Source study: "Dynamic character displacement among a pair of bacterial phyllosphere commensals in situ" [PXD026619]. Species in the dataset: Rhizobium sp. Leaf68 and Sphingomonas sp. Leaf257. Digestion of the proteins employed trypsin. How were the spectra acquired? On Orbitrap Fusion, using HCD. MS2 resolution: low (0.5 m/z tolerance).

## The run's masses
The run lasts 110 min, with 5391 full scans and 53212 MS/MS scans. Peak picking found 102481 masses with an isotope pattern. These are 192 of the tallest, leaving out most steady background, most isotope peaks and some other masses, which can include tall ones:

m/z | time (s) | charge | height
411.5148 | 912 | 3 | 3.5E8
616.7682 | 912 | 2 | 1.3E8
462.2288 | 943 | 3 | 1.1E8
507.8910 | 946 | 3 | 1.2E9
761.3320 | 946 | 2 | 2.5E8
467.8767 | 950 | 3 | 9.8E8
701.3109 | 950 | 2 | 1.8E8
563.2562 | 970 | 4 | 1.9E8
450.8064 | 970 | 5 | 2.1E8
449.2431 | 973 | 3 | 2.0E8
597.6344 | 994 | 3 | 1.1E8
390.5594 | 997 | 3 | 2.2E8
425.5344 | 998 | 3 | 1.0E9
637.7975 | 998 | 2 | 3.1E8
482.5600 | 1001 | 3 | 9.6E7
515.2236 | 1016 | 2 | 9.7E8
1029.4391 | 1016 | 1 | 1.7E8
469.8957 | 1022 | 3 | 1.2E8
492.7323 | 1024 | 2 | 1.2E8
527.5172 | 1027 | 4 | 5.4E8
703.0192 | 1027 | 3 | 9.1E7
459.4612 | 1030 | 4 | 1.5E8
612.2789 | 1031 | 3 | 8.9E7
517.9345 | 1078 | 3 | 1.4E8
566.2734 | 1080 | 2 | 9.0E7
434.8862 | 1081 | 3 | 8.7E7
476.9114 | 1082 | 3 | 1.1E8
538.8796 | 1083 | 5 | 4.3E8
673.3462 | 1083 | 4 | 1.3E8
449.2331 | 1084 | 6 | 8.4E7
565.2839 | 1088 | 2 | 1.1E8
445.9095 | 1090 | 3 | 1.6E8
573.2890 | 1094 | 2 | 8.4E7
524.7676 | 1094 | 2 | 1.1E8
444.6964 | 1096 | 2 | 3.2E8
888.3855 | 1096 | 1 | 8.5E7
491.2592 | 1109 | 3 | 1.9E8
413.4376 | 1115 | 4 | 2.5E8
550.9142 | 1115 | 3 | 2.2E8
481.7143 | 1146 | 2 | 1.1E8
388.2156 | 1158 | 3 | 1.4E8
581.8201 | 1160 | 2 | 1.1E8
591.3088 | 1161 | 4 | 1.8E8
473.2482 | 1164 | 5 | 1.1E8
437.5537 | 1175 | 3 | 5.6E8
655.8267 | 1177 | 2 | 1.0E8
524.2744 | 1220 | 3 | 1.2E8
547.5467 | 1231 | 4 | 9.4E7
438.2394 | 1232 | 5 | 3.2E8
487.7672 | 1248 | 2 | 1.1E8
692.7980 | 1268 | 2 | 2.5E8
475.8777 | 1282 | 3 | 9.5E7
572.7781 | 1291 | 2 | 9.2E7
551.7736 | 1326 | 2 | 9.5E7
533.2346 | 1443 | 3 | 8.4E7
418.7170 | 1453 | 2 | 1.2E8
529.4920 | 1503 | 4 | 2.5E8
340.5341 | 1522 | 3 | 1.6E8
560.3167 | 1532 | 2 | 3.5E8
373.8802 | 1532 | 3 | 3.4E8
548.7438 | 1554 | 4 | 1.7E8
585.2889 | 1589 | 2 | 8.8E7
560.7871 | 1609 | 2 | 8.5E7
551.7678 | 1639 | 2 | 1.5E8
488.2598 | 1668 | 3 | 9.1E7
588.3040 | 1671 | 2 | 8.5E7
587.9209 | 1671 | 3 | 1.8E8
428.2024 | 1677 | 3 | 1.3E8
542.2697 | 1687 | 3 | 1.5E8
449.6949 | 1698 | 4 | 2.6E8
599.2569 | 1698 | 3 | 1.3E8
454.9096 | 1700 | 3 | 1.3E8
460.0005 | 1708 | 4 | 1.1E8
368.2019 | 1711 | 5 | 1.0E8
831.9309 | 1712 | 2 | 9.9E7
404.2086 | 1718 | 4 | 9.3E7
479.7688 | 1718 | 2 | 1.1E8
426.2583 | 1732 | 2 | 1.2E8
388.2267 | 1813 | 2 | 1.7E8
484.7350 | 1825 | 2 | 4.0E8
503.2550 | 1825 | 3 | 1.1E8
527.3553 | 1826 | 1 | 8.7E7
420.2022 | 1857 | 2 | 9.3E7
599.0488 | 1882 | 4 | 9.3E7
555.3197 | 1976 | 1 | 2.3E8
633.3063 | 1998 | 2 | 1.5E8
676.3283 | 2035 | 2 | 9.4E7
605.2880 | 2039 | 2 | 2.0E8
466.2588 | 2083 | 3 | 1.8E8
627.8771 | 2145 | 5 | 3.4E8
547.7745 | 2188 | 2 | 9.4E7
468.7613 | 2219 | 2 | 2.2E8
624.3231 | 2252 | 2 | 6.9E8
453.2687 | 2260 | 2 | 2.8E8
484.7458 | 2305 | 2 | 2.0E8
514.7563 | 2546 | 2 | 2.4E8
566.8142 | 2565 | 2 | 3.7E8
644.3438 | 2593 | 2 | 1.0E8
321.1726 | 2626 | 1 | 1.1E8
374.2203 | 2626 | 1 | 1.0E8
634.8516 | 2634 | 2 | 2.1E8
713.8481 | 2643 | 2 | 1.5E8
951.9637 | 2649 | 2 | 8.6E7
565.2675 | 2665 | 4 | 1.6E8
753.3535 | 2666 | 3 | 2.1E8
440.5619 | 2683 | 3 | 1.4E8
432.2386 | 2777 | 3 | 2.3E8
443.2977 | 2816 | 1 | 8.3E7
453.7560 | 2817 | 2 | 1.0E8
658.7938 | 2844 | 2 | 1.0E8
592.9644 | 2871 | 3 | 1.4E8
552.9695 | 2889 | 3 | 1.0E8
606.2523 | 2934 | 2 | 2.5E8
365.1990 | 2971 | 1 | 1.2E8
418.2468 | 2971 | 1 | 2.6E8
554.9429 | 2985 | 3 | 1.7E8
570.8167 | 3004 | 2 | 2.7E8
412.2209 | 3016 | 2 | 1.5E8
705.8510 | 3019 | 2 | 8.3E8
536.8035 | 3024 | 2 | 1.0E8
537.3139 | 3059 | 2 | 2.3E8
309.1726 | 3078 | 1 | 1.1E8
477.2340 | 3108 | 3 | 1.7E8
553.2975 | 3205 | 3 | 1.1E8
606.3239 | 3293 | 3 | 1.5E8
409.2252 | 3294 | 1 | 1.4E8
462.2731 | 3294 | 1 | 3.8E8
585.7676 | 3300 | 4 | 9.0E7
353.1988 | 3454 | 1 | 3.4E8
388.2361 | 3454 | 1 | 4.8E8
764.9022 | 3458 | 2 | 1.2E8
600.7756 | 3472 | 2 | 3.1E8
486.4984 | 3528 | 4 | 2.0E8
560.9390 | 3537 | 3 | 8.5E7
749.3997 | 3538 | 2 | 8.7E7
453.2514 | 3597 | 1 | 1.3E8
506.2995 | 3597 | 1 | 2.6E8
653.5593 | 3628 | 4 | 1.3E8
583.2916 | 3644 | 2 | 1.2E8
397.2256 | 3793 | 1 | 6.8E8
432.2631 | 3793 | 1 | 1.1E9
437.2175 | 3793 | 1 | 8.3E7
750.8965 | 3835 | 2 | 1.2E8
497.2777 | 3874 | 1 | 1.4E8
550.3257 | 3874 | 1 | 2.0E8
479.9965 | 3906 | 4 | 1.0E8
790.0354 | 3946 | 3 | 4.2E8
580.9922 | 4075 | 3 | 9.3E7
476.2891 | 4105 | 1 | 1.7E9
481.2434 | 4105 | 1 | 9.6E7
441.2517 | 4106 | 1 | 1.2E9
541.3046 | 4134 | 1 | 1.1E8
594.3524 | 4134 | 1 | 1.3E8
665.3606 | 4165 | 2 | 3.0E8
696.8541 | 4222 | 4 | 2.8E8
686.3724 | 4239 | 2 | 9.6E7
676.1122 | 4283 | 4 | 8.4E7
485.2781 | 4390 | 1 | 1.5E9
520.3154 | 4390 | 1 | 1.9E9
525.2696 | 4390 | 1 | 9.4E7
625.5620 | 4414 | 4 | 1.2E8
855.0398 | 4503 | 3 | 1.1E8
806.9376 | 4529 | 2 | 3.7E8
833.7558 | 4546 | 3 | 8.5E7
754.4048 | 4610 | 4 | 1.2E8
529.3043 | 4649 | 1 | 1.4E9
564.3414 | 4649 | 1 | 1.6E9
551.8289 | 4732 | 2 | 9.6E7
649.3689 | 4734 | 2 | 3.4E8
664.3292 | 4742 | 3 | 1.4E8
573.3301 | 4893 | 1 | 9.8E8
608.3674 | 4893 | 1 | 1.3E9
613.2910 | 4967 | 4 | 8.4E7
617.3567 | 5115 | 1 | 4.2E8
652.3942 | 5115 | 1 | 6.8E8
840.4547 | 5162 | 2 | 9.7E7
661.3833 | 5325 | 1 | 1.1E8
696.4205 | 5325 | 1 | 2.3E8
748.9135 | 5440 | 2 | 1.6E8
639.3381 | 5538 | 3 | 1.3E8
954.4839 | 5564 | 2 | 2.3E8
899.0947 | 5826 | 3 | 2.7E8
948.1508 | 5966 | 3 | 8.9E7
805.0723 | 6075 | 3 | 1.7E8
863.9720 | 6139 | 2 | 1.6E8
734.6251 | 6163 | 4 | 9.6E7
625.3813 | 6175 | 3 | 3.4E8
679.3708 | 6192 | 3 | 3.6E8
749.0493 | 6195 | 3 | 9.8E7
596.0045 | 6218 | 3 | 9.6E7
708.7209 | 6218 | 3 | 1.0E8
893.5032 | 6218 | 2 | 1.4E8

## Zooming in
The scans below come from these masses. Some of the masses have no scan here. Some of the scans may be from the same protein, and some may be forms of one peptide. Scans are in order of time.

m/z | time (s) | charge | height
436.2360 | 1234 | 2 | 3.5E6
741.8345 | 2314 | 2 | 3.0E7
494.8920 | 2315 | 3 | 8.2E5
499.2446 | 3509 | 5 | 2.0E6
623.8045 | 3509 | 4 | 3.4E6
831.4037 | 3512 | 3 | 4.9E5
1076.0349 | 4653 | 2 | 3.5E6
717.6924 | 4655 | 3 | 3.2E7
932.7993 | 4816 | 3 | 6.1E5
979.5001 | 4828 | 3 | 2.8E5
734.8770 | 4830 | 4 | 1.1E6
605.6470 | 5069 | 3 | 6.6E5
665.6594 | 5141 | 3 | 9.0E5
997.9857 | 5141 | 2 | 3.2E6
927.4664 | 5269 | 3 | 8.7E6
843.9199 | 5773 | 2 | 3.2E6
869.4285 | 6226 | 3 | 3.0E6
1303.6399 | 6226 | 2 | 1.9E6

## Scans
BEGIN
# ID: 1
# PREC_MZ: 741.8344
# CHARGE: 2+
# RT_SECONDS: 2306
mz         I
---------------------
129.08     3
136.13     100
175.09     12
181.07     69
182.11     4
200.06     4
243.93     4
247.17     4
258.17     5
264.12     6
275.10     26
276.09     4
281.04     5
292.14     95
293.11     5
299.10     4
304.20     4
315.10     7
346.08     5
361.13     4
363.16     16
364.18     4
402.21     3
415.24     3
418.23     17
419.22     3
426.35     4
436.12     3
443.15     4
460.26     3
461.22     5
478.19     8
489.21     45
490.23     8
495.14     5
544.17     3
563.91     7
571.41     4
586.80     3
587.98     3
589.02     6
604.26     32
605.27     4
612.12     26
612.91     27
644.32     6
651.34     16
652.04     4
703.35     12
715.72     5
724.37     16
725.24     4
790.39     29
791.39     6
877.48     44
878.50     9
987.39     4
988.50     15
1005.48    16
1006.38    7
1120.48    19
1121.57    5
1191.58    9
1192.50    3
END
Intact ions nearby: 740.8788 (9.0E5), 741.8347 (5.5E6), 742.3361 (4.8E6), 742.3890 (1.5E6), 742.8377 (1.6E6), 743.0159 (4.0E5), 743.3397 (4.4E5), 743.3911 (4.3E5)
Marked peaks: y1 at 175.09, y2 at 361.13, y3 at 418.23, y4 at 489.21, y5 at 604.26, y6 at 703.35, y7 at 790.39, y8 at 877.48, y9 at 1005.48, y10 at 1120.48, y11 at 1191.58, b2 at 292.14, b3 at 363.16, b4 at 478.19, y9-18 at 987.39, y9-17 at 988.50, y12-18^2 at 651.34, b2-17 at 275.10, b3-17 at 346.08, b4-18 at 460.26, b4-17 at 461.22, a2 at 264.12, b3 M+1 at 364.18, y3 M+1 at 419.22, y4 M+1 at 490.23, y5 M+1 at 605.27, y7 M+1 at 791.39, y8 M+1 at 878.50, y9 M+1 at 1006.38, y10 M+1 at 1121.57, y11 M+1 at 1192.50
Call: YQADQSSVDAGWR
Posterior probability: 99%

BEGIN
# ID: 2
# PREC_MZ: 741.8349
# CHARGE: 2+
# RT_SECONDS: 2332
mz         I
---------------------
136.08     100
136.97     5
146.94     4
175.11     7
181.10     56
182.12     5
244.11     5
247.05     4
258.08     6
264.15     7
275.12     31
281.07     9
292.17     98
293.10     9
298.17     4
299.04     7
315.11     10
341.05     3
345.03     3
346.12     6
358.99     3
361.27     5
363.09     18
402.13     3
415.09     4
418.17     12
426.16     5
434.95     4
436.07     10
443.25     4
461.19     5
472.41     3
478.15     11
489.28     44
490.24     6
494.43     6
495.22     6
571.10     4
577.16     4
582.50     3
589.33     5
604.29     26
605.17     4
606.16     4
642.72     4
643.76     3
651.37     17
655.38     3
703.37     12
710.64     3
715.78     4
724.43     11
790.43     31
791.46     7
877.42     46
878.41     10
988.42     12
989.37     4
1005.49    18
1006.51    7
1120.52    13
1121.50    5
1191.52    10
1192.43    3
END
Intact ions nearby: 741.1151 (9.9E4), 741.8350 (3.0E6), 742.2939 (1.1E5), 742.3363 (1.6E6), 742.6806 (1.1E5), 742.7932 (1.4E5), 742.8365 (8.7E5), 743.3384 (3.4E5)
The same precursor as scan 1 and at about the same time. Shared peaks include scan 1's y4, y5, y6, y7, y8, y9, y10 and y11.
Marked peaks: y1 at 175.11, y2 at 361.27, y3 at 418.17, y4 at 489.28, y5 at 604.29, y6 at 703.37, y7 at 790.43, y8 at 877.42, y9 at 1005.49, y10 at 1120.52, y11 at 1191.52, b2 at 292.17, b3 at 363.09, b4 at 478.15, y9-17 at 988.42, y12-18^2 at 651.37, b2-17 at 275.12, b3-17 at 346.12, b4-17 at 461.19, b5-17 at 589.33, a2 at 264.15, y4 M+1 at 490.24, y5 M+1 at 605.17, y7 M+1 at 791.46, y8 M+1 at 878.41, y9-17 M+1 at 989.37, y9 M+1 at 1006.51, y10 M+1 at 1121.50, y11 M+1 at 1192.43
Call: YQADQSSVDAGWR
Posterior probability: 99%

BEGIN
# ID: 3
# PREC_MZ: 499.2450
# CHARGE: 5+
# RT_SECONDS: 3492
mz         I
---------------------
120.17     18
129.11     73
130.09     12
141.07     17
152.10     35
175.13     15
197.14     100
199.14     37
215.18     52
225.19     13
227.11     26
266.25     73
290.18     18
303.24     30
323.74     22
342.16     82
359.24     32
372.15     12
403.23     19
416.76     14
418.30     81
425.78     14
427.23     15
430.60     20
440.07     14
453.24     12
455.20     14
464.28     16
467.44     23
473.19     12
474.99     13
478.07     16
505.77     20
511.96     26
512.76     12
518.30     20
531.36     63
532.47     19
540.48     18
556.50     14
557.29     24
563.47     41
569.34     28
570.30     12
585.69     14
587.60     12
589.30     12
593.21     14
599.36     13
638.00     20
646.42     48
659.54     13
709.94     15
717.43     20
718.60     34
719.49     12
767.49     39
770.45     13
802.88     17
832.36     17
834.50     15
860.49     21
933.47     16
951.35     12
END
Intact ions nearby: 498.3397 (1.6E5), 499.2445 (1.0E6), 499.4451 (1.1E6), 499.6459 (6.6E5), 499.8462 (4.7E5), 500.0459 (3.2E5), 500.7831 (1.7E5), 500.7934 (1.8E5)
Marked peaks: y2 at 303.24, y2^2 at 152.10, y3 at 418.30, y4 at 531.36, y4^2 at 266.25, y5 at 646.42, y5^2 at 323.74, y6 at 717.43, y6^2 at 359.24, y7 at 832.36, y7^2 at 416.76, y8 at 933.47, y8^2 at 467.44, y10^2 at 569.34, y11^2 at 638.00, y14^2 at 834.50, y18^3 at 718.60, y1-18 at 129.11, b2-18 at 225.19, a2 at 215.18, imm F at 120.17, y4 M+1 at 532.47
Call: ELPEDLKTEYHGFTDADIDRK
Posterior probability: 99%

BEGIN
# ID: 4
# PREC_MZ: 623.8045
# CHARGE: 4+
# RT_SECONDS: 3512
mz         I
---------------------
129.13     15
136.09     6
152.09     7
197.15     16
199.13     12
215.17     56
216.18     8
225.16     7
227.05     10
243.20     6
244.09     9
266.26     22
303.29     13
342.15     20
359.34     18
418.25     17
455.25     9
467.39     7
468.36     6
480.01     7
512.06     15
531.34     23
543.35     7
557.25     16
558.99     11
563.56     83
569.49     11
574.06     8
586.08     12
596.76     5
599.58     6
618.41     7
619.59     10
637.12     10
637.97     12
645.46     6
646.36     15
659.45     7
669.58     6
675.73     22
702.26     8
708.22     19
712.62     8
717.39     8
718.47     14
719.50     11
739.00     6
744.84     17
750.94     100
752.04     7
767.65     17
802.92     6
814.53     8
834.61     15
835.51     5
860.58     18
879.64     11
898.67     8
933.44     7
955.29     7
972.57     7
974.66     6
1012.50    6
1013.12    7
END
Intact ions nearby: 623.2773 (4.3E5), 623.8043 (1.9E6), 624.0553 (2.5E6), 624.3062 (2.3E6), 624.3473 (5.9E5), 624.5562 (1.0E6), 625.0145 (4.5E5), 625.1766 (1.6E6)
The same neutral mass as scan 3, in a different charge state and at about the same time. Recurring here: that scan's y6, y6^2, y8, y8^2, y10^2, y11^2, y14^2 and y18^3.
Marked peaks: y2 at 303.29, y2^2 at 152.09, y3 at 418.25, y4 at 531.34, y4^2 at 266.26, y5 at 646.36, y6 at 717.39, y6^2 at 359.34, y8 at 933.44, y8^2 at 467.39, y10^2 at 569.49, y11^2 at 637.97, y14^2 at 834.61, y16^2 at 955.29, y17^2 at 1012.50, y17^3 at 675.73, y18^3 at 718.47, y19^3 at 750.94, b2 at 243.20, y1-18 at 129.13, b2-18 at 225.16, b15-18^2 at 879.64, b17-18^2 at 972.57, a2 at 215.17, parent-18^4 at 619.59, imm Y at 136.09
Call: ELPEDLKTEYHGFTDADIDRK
Posterior probability: 99%

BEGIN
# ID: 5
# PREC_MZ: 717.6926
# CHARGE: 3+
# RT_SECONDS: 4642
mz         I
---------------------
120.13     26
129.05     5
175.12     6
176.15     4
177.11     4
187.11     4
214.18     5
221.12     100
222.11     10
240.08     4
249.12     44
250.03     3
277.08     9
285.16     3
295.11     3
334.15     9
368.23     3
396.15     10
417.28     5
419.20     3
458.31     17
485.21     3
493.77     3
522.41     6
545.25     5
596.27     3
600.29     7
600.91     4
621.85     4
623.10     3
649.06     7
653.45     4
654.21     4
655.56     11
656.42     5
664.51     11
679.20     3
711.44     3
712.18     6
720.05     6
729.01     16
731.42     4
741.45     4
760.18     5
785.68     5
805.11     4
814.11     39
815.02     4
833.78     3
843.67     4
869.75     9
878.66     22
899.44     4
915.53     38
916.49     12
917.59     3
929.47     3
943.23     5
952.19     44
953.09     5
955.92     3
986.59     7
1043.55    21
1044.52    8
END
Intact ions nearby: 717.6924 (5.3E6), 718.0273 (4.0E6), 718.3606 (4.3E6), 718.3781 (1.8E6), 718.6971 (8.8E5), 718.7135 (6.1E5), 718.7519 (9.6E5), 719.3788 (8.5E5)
Marked peaks: y1 at 175.12, y3 at 417.28, y4 at 545.25, y5 at 731.42, y7 at 915.53, y7^2 at 458.31, y8 at 986.59, y8^2 at 493.77, y9 at 1043.55, y9^2 at 522.41, y11^2 at 600.29, y12^2 at 664.51, y13^2 at 729.01, y15^2 at 814.11, y16^2 at 878.66, y17^2 at 952.19, b2 at 249.12, b3 at 396.15, y2-18 at 285.16, y12-18^2 at 655.56, a2 at 221.12, a3 at 368.23, y16-18^2 or y16-17^2 at 869.75, imm F at 120.13, y7 M+1 at 916.49, y9 M+1 at 1044.52
Call: TFFEGLEQGVGAPSWQNKR
Posterior probability: 99%

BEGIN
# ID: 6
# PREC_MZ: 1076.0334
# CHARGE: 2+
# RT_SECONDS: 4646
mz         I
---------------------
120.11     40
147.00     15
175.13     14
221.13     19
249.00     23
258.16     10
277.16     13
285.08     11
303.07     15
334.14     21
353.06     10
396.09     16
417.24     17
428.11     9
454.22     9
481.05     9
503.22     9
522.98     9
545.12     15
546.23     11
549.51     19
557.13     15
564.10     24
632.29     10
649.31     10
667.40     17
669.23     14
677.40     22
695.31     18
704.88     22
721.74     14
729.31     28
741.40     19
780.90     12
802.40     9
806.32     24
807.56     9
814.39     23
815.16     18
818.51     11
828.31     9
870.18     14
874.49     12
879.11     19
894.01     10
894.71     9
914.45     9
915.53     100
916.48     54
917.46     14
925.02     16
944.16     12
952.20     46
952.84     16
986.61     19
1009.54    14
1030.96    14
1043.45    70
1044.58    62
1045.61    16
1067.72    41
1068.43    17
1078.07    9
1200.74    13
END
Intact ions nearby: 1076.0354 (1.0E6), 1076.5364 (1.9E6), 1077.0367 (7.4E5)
The same neutral mass as scan 5, in a different charge state and at about the same time. The peaks in common include that scan's b2, b3, y1, y3, y4, y7, y8 and y9.
Marked peaks: y1 at 175.13, y2 at 303.07, y3 at 417.24, y4 at 545.12, y6 at 818.51, y7 at 915.53, y8 at 986.61, y9 at 1043.45, b2 at 249.00, b3 at 396.09, b6 at 695.31, b9 at 1009.54, y2-18 at 285.08, b5-18 at 564.10, b6-18 at 677.40, b7-18 at 806.32, a2 at 221.13, a6 at 667.40, y17^2 or b8 at 952.20, imm F at 120.11, y7 M+1 at 916.48
Call: TFFEGLEQGVGAPSWQNKR
Posterior probability: 99%

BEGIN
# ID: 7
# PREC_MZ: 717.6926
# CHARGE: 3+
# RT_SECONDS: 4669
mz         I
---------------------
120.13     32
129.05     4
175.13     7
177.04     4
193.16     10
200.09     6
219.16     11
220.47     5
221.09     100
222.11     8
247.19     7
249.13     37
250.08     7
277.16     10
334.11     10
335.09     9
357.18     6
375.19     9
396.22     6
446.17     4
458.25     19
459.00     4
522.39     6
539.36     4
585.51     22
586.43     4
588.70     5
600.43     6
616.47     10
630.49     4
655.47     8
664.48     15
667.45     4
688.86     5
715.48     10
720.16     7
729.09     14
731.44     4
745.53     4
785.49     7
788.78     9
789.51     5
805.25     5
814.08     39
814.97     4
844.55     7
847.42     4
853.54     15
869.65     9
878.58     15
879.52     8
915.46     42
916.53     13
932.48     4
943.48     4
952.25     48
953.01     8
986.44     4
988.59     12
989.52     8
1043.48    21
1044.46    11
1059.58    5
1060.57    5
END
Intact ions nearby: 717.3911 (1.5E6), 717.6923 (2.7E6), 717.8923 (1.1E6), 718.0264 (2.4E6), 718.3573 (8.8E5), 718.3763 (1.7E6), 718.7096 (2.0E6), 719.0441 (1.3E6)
The same precursor as scan 5 and at about the same time. Shared peaks include scan 5's y8, y9, y9^2, y11^2, y12^2, y13^2, y15^2 and y16^2.
Marked peaks: y1 at 175.13, y5 at 731.44, y7 at 915.46, y7^2 at 458.25, y8 at 986.44, y9 at 1043.48, y9^2 at 522.39, y11^2 at 600.43, y12^2 at 664.48, y13^2 at 729.09, y14^2 at 785.49, y15^2 at 814.08, y16^2 at 878.58, b2 at 249.13, b3 at 396.22, y12-18^2 at 655.47, y16-18^2 at 869.65, a2 at 221.09, y17^2 or b8 at 952.25, imm F at 120.13, y7 M+1 at 916.53, y9 M+1 at 1044.46
Call: TFFEGLEQGVGAPSWQNKR
Posterior probability: 99%

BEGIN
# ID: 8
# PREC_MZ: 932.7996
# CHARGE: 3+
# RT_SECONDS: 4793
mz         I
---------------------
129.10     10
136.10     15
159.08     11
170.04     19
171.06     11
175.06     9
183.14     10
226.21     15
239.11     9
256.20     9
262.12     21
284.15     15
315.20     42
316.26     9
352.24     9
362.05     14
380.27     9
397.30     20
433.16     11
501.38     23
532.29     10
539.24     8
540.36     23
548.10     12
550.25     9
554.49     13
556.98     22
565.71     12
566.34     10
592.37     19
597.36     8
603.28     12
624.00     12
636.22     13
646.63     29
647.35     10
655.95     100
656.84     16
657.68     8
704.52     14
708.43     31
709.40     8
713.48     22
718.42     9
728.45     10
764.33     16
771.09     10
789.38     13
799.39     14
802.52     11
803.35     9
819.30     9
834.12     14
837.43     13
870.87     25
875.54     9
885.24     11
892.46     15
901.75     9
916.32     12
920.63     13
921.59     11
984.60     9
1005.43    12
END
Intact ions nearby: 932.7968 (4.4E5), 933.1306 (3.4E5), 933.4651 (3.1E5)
Marked peaks: y3 at 315.20, y5 at 540.36, y7 at 708.43, y8 at 837.43, y9 at 984.60, y12^2 at 655.95, y13^2 at 713.48, b2 at 284.15, b3 at 397.30, b8 at 916.32, y1-18 at 129.10, a2 at 256.20, y13-18^2 or y20^3 at 704.52, y16^2 or b16-18^2 at 834.12, imm W at 159.08, y7 M+1 at 709.40
Call: WPLTSTDDLTAGLDPTQM(ox)EPAPKPAK
Posterior probability: 90%

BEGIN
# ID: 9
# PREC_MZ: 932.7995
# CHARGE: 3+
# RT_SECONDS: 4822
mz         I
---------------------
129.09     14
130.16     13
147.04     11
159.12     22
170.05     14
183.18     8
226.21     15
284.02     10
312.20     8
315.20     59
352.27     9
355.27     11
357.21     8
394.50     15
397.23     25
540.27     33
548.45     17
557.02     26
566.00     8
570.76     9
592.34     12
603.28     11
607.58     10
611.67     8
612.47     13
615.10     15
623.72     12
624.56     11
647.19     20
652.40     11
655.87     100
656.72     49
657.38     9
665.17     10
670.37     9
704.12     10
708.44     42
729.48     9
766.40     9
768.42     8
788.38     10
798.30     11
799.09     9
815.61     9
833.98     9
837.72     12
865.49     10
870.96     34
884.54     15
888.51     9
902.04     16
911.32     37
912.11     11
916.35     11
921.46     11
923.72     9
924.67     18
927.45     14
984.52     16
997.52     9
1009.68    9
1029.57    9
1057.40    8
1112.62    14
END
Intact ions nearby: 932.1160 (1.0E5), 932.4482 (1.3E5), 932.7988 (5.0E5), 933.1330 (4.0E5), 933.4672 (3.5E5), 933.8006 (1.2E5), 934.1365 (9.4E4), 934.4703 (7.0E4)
Same precursor as scan 8 and at about the same time. Recurring here: scan 8's b3, b8, y3, y5, y7, y9 and y12^2.
Marked peaks: y1 at 147.04, y3 at 315.20, y5 at 540.27, y7 at 708.44, y9 at 984.52, y10 at 1112.62, y12^2 at 655.87, y17^2 at 884.54, y25^3 at 870.96, b3 at 397.23, b8 at 916.35, b9 at 1029.57, y1-18 at 129.09, y16^2 or b16-18^2 at 833.98, imm W at 159.12
Call: WPLTSTDDLTAGLDPTQM(ox)EPAPKPAK
Posterior probability: 99%

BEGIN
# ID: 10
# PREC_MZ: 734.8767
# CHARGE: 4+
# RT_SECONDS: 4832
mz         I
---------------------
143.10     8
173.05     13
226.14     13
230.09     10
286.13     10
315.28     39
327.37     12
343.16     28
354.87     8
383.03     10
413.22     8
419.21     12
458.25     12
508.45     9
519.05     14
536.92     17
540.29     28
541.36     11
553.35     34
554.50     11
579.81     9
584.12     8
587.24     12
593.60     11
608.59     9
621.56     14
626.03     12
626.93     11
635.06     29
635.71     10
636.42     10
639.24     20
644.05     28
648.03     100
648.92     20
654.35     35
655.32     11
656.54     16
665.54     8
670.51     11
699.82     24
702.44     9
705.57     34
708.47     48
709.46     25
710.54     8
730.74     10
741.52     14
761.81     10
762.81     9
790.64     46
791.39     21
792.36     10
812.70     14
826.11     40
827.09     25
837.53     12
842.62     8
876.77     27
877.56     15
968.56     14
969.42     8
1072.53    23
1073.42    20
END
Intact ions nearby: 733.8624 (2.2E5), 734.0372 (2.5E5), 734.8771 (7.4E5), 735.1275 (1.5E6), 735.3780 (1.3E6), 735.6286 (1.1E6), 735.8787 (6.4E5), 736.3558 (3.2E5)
Against scan 8, this peptide measures about 140.10 Da heavier. Recurring here: that scan's y3, y5, y7 and y8.
Marked peaks: y3 at 315.28, y5 at 540.29, y7 at 708.47, y7^2 at 354.87, y8 at 837.53, y9 at 968.56, y12^2 at 648.03, y13^2 at 705.57, y15^2 at 790.64, y16^2 at 826.11, y17^2 at 876.77, b2 at 343.16, b4 at 553.35, b5 at 654.35, b6 at 741.52, b7 at 842.62, b9 at 1072.53, b9^2 at 536.92, b10^2 at 593.60, b11^2 at 644.05, b5-18 at 636.42, y14^2 or y22^3 at 761.81, parent-18^4 at 730.74, y5 M+1 at 541.36, b4 M+1 at 554.50, b5 M+1 at 655.32, y7 M+1 at 709.46, y9 M+1 at 969.42, b9 M+1 at 1073.42
Call: RWPLTSTDDLTAGLDPTQMEPAPKPAK
Posterior probability: 99%

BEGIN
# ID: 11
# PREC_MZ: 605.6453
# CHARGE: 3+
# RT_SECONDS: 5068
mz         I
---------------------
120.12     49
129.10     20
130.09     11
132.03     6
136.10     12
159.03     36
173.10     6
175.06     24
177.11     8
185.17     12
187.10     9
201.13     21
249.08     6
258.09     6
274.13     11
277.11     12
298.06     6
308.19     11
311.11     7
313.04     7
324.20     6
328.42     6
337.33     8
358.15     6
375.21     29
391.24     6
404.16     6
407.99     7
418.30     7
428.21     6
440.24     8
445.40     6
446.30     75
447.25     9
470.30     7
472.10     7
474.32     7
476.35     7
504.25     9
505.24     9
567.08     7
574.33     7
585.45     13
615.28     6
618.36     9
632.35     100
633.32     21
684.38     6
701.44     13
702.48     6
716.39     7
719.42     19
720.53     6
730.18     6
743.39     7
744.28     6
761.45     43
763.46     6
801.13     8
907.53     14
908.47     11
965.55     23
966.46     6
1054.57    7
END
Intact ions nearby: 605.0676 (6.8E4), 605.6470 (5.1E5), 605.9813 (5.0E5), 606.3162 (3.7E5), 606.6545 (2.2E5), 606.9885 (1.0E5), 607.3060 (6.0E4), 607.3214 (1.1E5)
Marked peaks: y1 at 175.06, y2 at 274.13, y3 at 375.21, y4 at 446.30, y5 at 632.35, y6 at 761.45, y7 at 908.47, y8 at 965.55, b3 at 391.24, b4 at 504.25, b6 at 618.36, b7 at 719.42, b9 at 907.53, b10 at 1054.57, y4-18 at 428.21, y5-17 at 615.28, y6-18 at 743.39, b7-18 at 701.44, a4 at 476.35, imm F at 120.12, imm Y at 136.10, imm W at 159.03, y4 M+1 at 447.25, y5 M+1 at 633.32, b7 M+1 at 720.53, y8 M+1 at 966.46
Call: KVYLGGTMGFEWATVR
Posterior probability: 99%

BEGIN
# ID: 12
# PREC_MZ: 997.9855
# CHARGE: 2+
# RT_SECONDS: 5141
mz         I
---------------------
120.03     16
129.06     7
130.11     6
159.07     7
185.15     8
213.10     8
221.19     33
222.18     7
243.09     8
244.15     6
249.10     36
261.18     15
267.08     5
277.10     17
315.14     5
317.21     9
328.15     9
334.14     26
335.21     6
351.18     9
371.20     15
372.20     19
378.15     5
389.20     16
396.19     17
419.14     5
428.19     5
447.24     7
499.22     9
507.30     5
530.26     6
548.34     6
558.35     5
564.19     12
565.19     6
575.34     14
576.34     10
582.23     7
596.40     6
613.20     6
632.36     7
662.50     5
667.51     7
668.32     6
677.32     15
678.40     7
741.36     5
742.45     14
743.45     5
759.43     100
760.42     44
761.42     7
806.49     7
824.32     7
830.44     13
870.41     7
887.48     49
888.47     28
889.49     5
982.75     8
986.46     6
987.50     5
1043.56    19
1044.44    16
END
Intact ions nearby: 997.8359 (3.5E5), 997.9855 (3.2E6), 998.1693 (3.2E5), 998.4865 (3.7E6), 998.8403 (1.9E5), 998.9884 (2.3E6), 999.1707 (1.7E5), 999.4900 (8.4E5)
Compared with scan 6, the neutral mass is about 156.10 Da lighter. Shared peaks include scan 6's b2 and b3. Moved by the same mass: that scan's y3 to 261.18 (y2 here), y4 to 389.20 (y3 here), y7 to 759.43 (y6 here), y8 to 830.44 (y7 here), y9 to 887.48 (y8 here).
Marked peaks: y2 at 261.18, y3 at 389.20, y4 at 575.34, y6 at 759.43, y7 at 830.44, y8 at 887.48, y9 at 986.46, y10 at 1043.56, b2 at 249.10, b3 at 396.19, b5 at 582.23, b7 at 824.32, y1-18 at 129.06, y2-18 at 243.09, y3-18 at 371.20, y3-17 at 372.20, y4-17 at 558.35, y6-18 at 741.36, y6-17 at 742.45, y8-17 at 870.41, b3-18 at 378.15, b4-18 at 507.30, b5-18 at 564.19, b6-18 at 677.32, b7-18 at 806.49, a2 at 221.19, imm F at 120.03, imm W at 159.07, b5-18 M+1 at 565.19, b6-18 M+1 at 678.40, y6-17 M+1 at 743.45, y6 M+1 at 760.42, y8 M+1 at 888.47, y10 M+1 at 1044.44
Call: TFFEGLEQGVGAPSWQNK
Posterior probability: 99%

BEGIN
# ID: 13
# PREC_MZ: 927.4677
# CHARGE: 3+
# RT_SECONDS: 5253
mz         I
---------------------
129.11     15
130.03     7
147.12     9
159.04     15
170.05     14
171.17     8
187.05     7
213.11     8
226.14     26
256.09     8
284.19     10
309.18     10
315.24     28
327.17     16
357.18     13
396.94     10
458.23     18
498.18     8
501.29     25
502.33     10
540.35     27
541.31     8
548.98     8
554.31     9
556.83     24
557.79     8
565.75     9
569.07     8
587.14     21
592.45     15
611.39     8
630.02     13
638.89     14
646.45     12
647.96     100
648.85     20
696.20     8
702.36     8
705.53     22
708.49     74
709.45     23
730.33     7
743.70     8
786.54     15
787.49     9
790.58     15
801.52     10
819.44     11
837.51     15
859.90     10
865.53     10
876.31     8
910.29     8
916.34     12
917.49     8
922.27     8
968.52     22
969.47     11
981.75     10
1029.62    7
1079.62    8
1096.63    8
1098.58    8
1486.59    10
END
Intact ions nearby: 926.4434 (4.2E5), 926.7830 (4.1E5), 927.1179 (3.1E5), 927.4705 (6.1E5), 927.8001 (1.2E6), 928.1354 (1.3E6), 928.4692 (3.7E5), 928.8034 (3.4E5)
Against scan 9, this peptide measures about 16.00 Da lighter. Recurring here: scan 9's b8, b9, y1, y3, y5 and y7. Shifted by that mass, divided by the ion's charge: that scan's y9 to 968.52, y10 to 1096.63, y12^2 to 647.96, y17^2 to 876.31, y25^3 to 865.53.
Marked peaks: y1 at 147.12, y3 at 315.24, y5 at 540.35, y6 at 611.39, y7 at 708.49, y8 at 837.51, y9 at 968.52, y10 at 1096.63, y10^2 at 548.98, y12^2 at 647.96, y13^2 at 705.53, y15^2 at 790.58, y17^2 at 876.31, y21^2 at 1098.58, y25^3 at 865.53, b2 at 284.19, b4 at 498.18, b7 at 801.52, b8 at 916.34, b9 at 1029.62, b10^2 at 565.75, b12^2 at 630.02, b14 at 1486.59, y1-18 at 129.11, y8-18 at 819.44, y10-17 at 1079.62, y19-18^2 at 981.75, a2 at 256.09, imm W at 159.04, y5 M+1 at 541.31, y7 M+1 at 709.45, b8 M+1 at 917.49, y9 M+1 at 969.47
Call: WPLTSTDDLTAGLDPTQMEPAPKPAK
Posterior probability: 99%

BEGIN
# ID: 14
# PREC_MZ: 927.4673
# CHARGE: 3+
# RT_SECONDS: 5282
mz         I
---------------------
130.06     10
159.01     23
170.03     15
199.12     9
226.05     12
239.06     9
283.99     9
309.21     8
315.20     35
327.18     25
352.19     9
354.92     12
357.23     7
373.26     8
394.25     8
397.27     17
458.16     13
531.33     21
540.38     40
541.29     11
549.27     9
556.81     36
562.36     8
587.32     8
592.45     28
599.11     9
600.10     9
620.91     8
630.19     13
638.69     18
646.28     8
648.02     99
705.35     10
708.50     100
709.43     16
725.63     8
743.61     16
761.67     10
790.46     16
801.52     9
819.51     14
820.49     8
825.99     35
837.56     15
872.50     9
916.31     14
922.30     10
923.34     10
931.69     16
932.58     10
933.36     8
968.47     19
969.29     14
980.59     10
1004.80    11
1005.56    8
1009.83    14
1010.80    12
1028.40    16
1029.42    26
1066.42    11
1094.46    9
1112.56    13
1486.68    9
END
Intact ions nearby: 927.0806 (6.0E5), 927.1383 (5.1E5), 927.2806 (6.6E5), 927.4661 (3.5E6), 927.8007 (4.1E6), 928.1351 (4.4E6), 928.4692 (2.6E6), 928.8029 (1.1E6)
The same precursor as scan 13 and at about the same time. Recurring here: that scan's y3, y5, y7, y8, y9, y12^2, y13^2 and y15^2.
Marked peaks: y3 at 315.20, y5 at 540.38, y7 at 708.50, y7^2 at 354.92, y8 at 837.56, y9 at 968.47, y12^2 at 648.02, y13^2 at 705.35, y15^2 at 790.46, y16^2 at 825.99, b2 at 283.99, b3 at 397.27, b7 at 801.52, b8 at 916.31, b9 at 1029.42, b14 at 1486.68, y1-17 at 130.06, y8-18 at 819.51, imm W at 159.01, y5 M+1 at 541.29, y7 M+1 at 709.43, y9 M+1 at 969.29
Call: WPLTSTDDLTAGLDPTQMEPAPKPAK
Posterior probability: 98%

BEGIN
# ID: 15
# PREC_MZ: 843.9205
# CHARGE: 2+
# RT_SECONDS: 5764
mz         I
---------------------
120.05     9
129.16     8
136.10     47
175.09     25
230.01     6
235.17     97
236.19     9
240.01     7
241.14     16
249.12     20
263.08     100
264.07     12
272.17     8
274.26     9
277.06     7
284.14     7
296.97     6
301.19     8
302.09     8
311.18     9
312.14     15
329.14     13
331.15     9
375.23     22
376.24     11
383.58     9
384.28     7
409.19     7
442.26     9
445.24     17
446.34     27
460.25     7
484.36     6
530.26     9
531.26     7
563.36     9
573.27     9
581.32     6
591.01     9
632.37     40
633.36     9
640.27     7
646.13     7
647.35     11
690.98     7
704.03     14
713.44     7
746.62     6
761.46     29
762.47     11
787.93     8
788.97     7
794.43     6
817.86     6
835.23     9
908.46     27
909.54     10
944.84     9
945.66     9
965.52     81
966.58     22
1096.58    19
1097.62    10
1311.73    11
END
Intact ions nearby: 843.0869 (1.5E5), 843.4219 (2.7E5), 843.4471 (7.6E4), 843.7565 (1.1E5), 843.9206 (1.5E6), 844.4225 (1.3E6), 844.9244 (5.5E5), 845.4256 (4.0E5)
Against scan 11, this peptide measures about 128.09 Da lighter. The peaks in common include scan 11's y1, y2, y3, y4, y5, y6 and y8. Shifted by that mass: scan 11's b3 to 263.08 (b2 here), b4 to 376.24 (b3 here).
Marked peaks: y1 at 175.09, y2 at 274.26, y3 at 375.23, y4 at 446.34, y5 at 632.37, y6 at 761.46, y8 at 965.52, y9 at 1096.58, y12 at 1311.73, y14^2 at 794.43, b2 at 263.08, b3 at 376.24, y12-18^2 at 647.35, y13-18^2 at 704.03, b6-18 at 573.27, a2 at 235.17, a6 at 563.36, y7 or b9-18 at 908.46, parent-18^2 at 835.23, imm F at 120.05, imm Y at 136.10, y5 M+1 at 633.36, y6 M+1 at 762.47, y8 M+1 at 966.58, y9 M+1 at 1097.62
Call: VYLGGTMGFEWATVR
Posterior probability: 99%

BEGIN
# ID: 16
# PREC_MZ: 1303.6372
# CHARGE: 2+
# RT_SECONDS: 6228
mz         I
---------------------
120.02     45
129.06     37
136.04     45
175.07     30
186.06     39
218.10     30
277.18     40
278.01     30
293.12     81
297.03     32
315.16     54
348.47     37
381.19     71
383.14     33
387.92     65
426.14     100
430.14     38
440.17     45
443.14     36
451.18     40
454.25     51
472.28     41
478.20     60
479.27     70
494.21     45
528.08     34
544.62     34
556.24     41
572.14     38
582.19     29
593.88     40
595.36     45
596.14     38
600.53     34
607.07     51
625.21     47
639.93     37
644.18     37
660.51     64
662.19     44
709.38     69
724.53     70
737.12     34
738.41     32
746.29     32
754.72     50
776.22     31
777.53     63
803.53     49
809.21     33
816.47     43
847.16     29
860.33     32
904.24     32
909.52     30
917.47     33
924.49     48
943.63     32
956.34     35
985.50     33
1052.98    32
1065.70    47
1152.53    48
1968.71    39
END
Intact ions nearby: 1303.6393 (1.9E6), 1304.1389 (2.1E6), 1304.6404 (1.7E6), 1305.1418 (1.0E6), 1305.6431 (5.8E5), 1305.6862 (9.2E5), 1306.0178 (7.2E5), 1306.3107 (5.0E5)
Marked peaks: y2 at 218.10, y3 at 381.19, y4 at 494.21, y5 at 595.36, y6 at 724.53, y10 at 1152.53, b2 at 293.12, b4 at 478.20, b5 at 607.07, b8 at 956.34, y1-18 at 129.06, imm F at 120.02
Call: YEGQEFSDIAAGVSPAFIETLYAK
Posterior probability: 90%

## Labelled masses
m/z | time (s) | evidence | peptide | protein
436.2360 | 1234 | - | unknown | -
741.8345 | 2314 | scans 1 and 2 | YQADQSSVDAGWR | 2-oxoglutarate dehydrogenase E1 component (A0ABU5LM14)
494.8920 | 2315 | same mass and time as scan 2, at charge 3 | YQADQSSVDAGWR | 2-oxoglutarate dehydrogenase E1 component (A0ABU5LM14)
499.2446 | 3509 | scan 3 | ELPEDLKTEYHGFTDADIDRK | 2-oxoglutarate dehydrogenase E1 component (A0ABU5LM14)
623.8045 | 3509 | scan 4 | ELPEDLKTEYHGFTDADIDRK | 2-oxoglutarate dehydrogenase E1 component (A0ABU5LM14)
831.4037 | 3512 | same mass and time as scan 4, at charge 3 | ELPEDLKTEYHGFTDADIDRK | 2-oxoglutarate dehydrogenase E1 component (A0ABU5LM14)
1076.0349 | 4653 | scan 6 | TFFEGLEQGVGAPSWQNKR | 2-oxoglutarate dehydrogenase E1 component (A0ABU5LM14)
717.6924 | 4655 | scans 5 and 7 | TFFEGLEQGVGAPSWQNKR | 2-oxoglutarate dehydrogenase E1 component (A0ABU5LM14)
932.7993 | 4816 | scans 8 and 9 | WPLTSTDDLTAGLDPTQM(ox)EPAPKPAK | 2-oxoglutarate dehydrogenase E1 component (A0ABU5LM14)
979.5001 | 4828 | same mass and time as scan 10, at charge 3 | RWPLTSTDDLTAGLDPTQMEPAPKPAK | 2-oxoglutarate dehydrogenase E1 component (A0ABU5LM14)
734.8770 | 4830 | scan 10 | RWPLTSTDDLTAGLDPTQMEPAPKPAK | 2-oxoglutarate dehydrogenase E1 component (A0ABU5LM14)
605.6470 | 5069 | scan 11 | KVYLGGTMGFEWATVR | 2-oxoglutarate dehydrogenase E1 component (A0ABU5LM14)
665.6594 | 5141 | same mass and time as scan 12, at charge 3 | TFFEGLEQGVGAPSWQNK | 2-oxoglutarate dehydrogenase E1 component (A0ABU5LM14)
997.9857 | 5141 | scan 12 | TFFEGLEQGVGAPSWQNK | 2-oxoglutarate dehydrogenase E1 component (A0ABU5LM14)
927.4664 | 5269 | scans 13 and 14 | WPLTSTDDLTAGLDPTQMEPAPKPAK | 2-oxoglutarate dehydrogenase E1 component (A0ABU5LM14)
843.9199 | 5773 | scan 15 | VYLGGTMGFEWATVR | 2-oxoglutarate dehydrogenase E1 component (A0ABU5LM14)
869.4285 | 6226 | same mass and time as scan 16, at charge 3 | YEGQEFSDIAAGVSPAFIETLYAK | 2-oxoglutarate dehydrogenase E1 component (A0ABU5LM14)
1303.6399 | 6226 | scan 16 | YEGQEFSDIAAGVSPAFIETLYAK | 2-oxoglutarate dehydrogenase E1 component (A0ABU5LM14)

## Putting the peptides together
- Scans 1, 2, 3, 4, 5, 6, 7, 8, 9, 10, 11, 12, 13, 14, 15 and 16: 9 peptides of 2-oxoglutarate dehydrogenase E1 component (N4G62_02840, A0ABU5LM14, Sphingomonas sanguinis). These scans cover residues 3-84 and 139-174 of its 992 residues.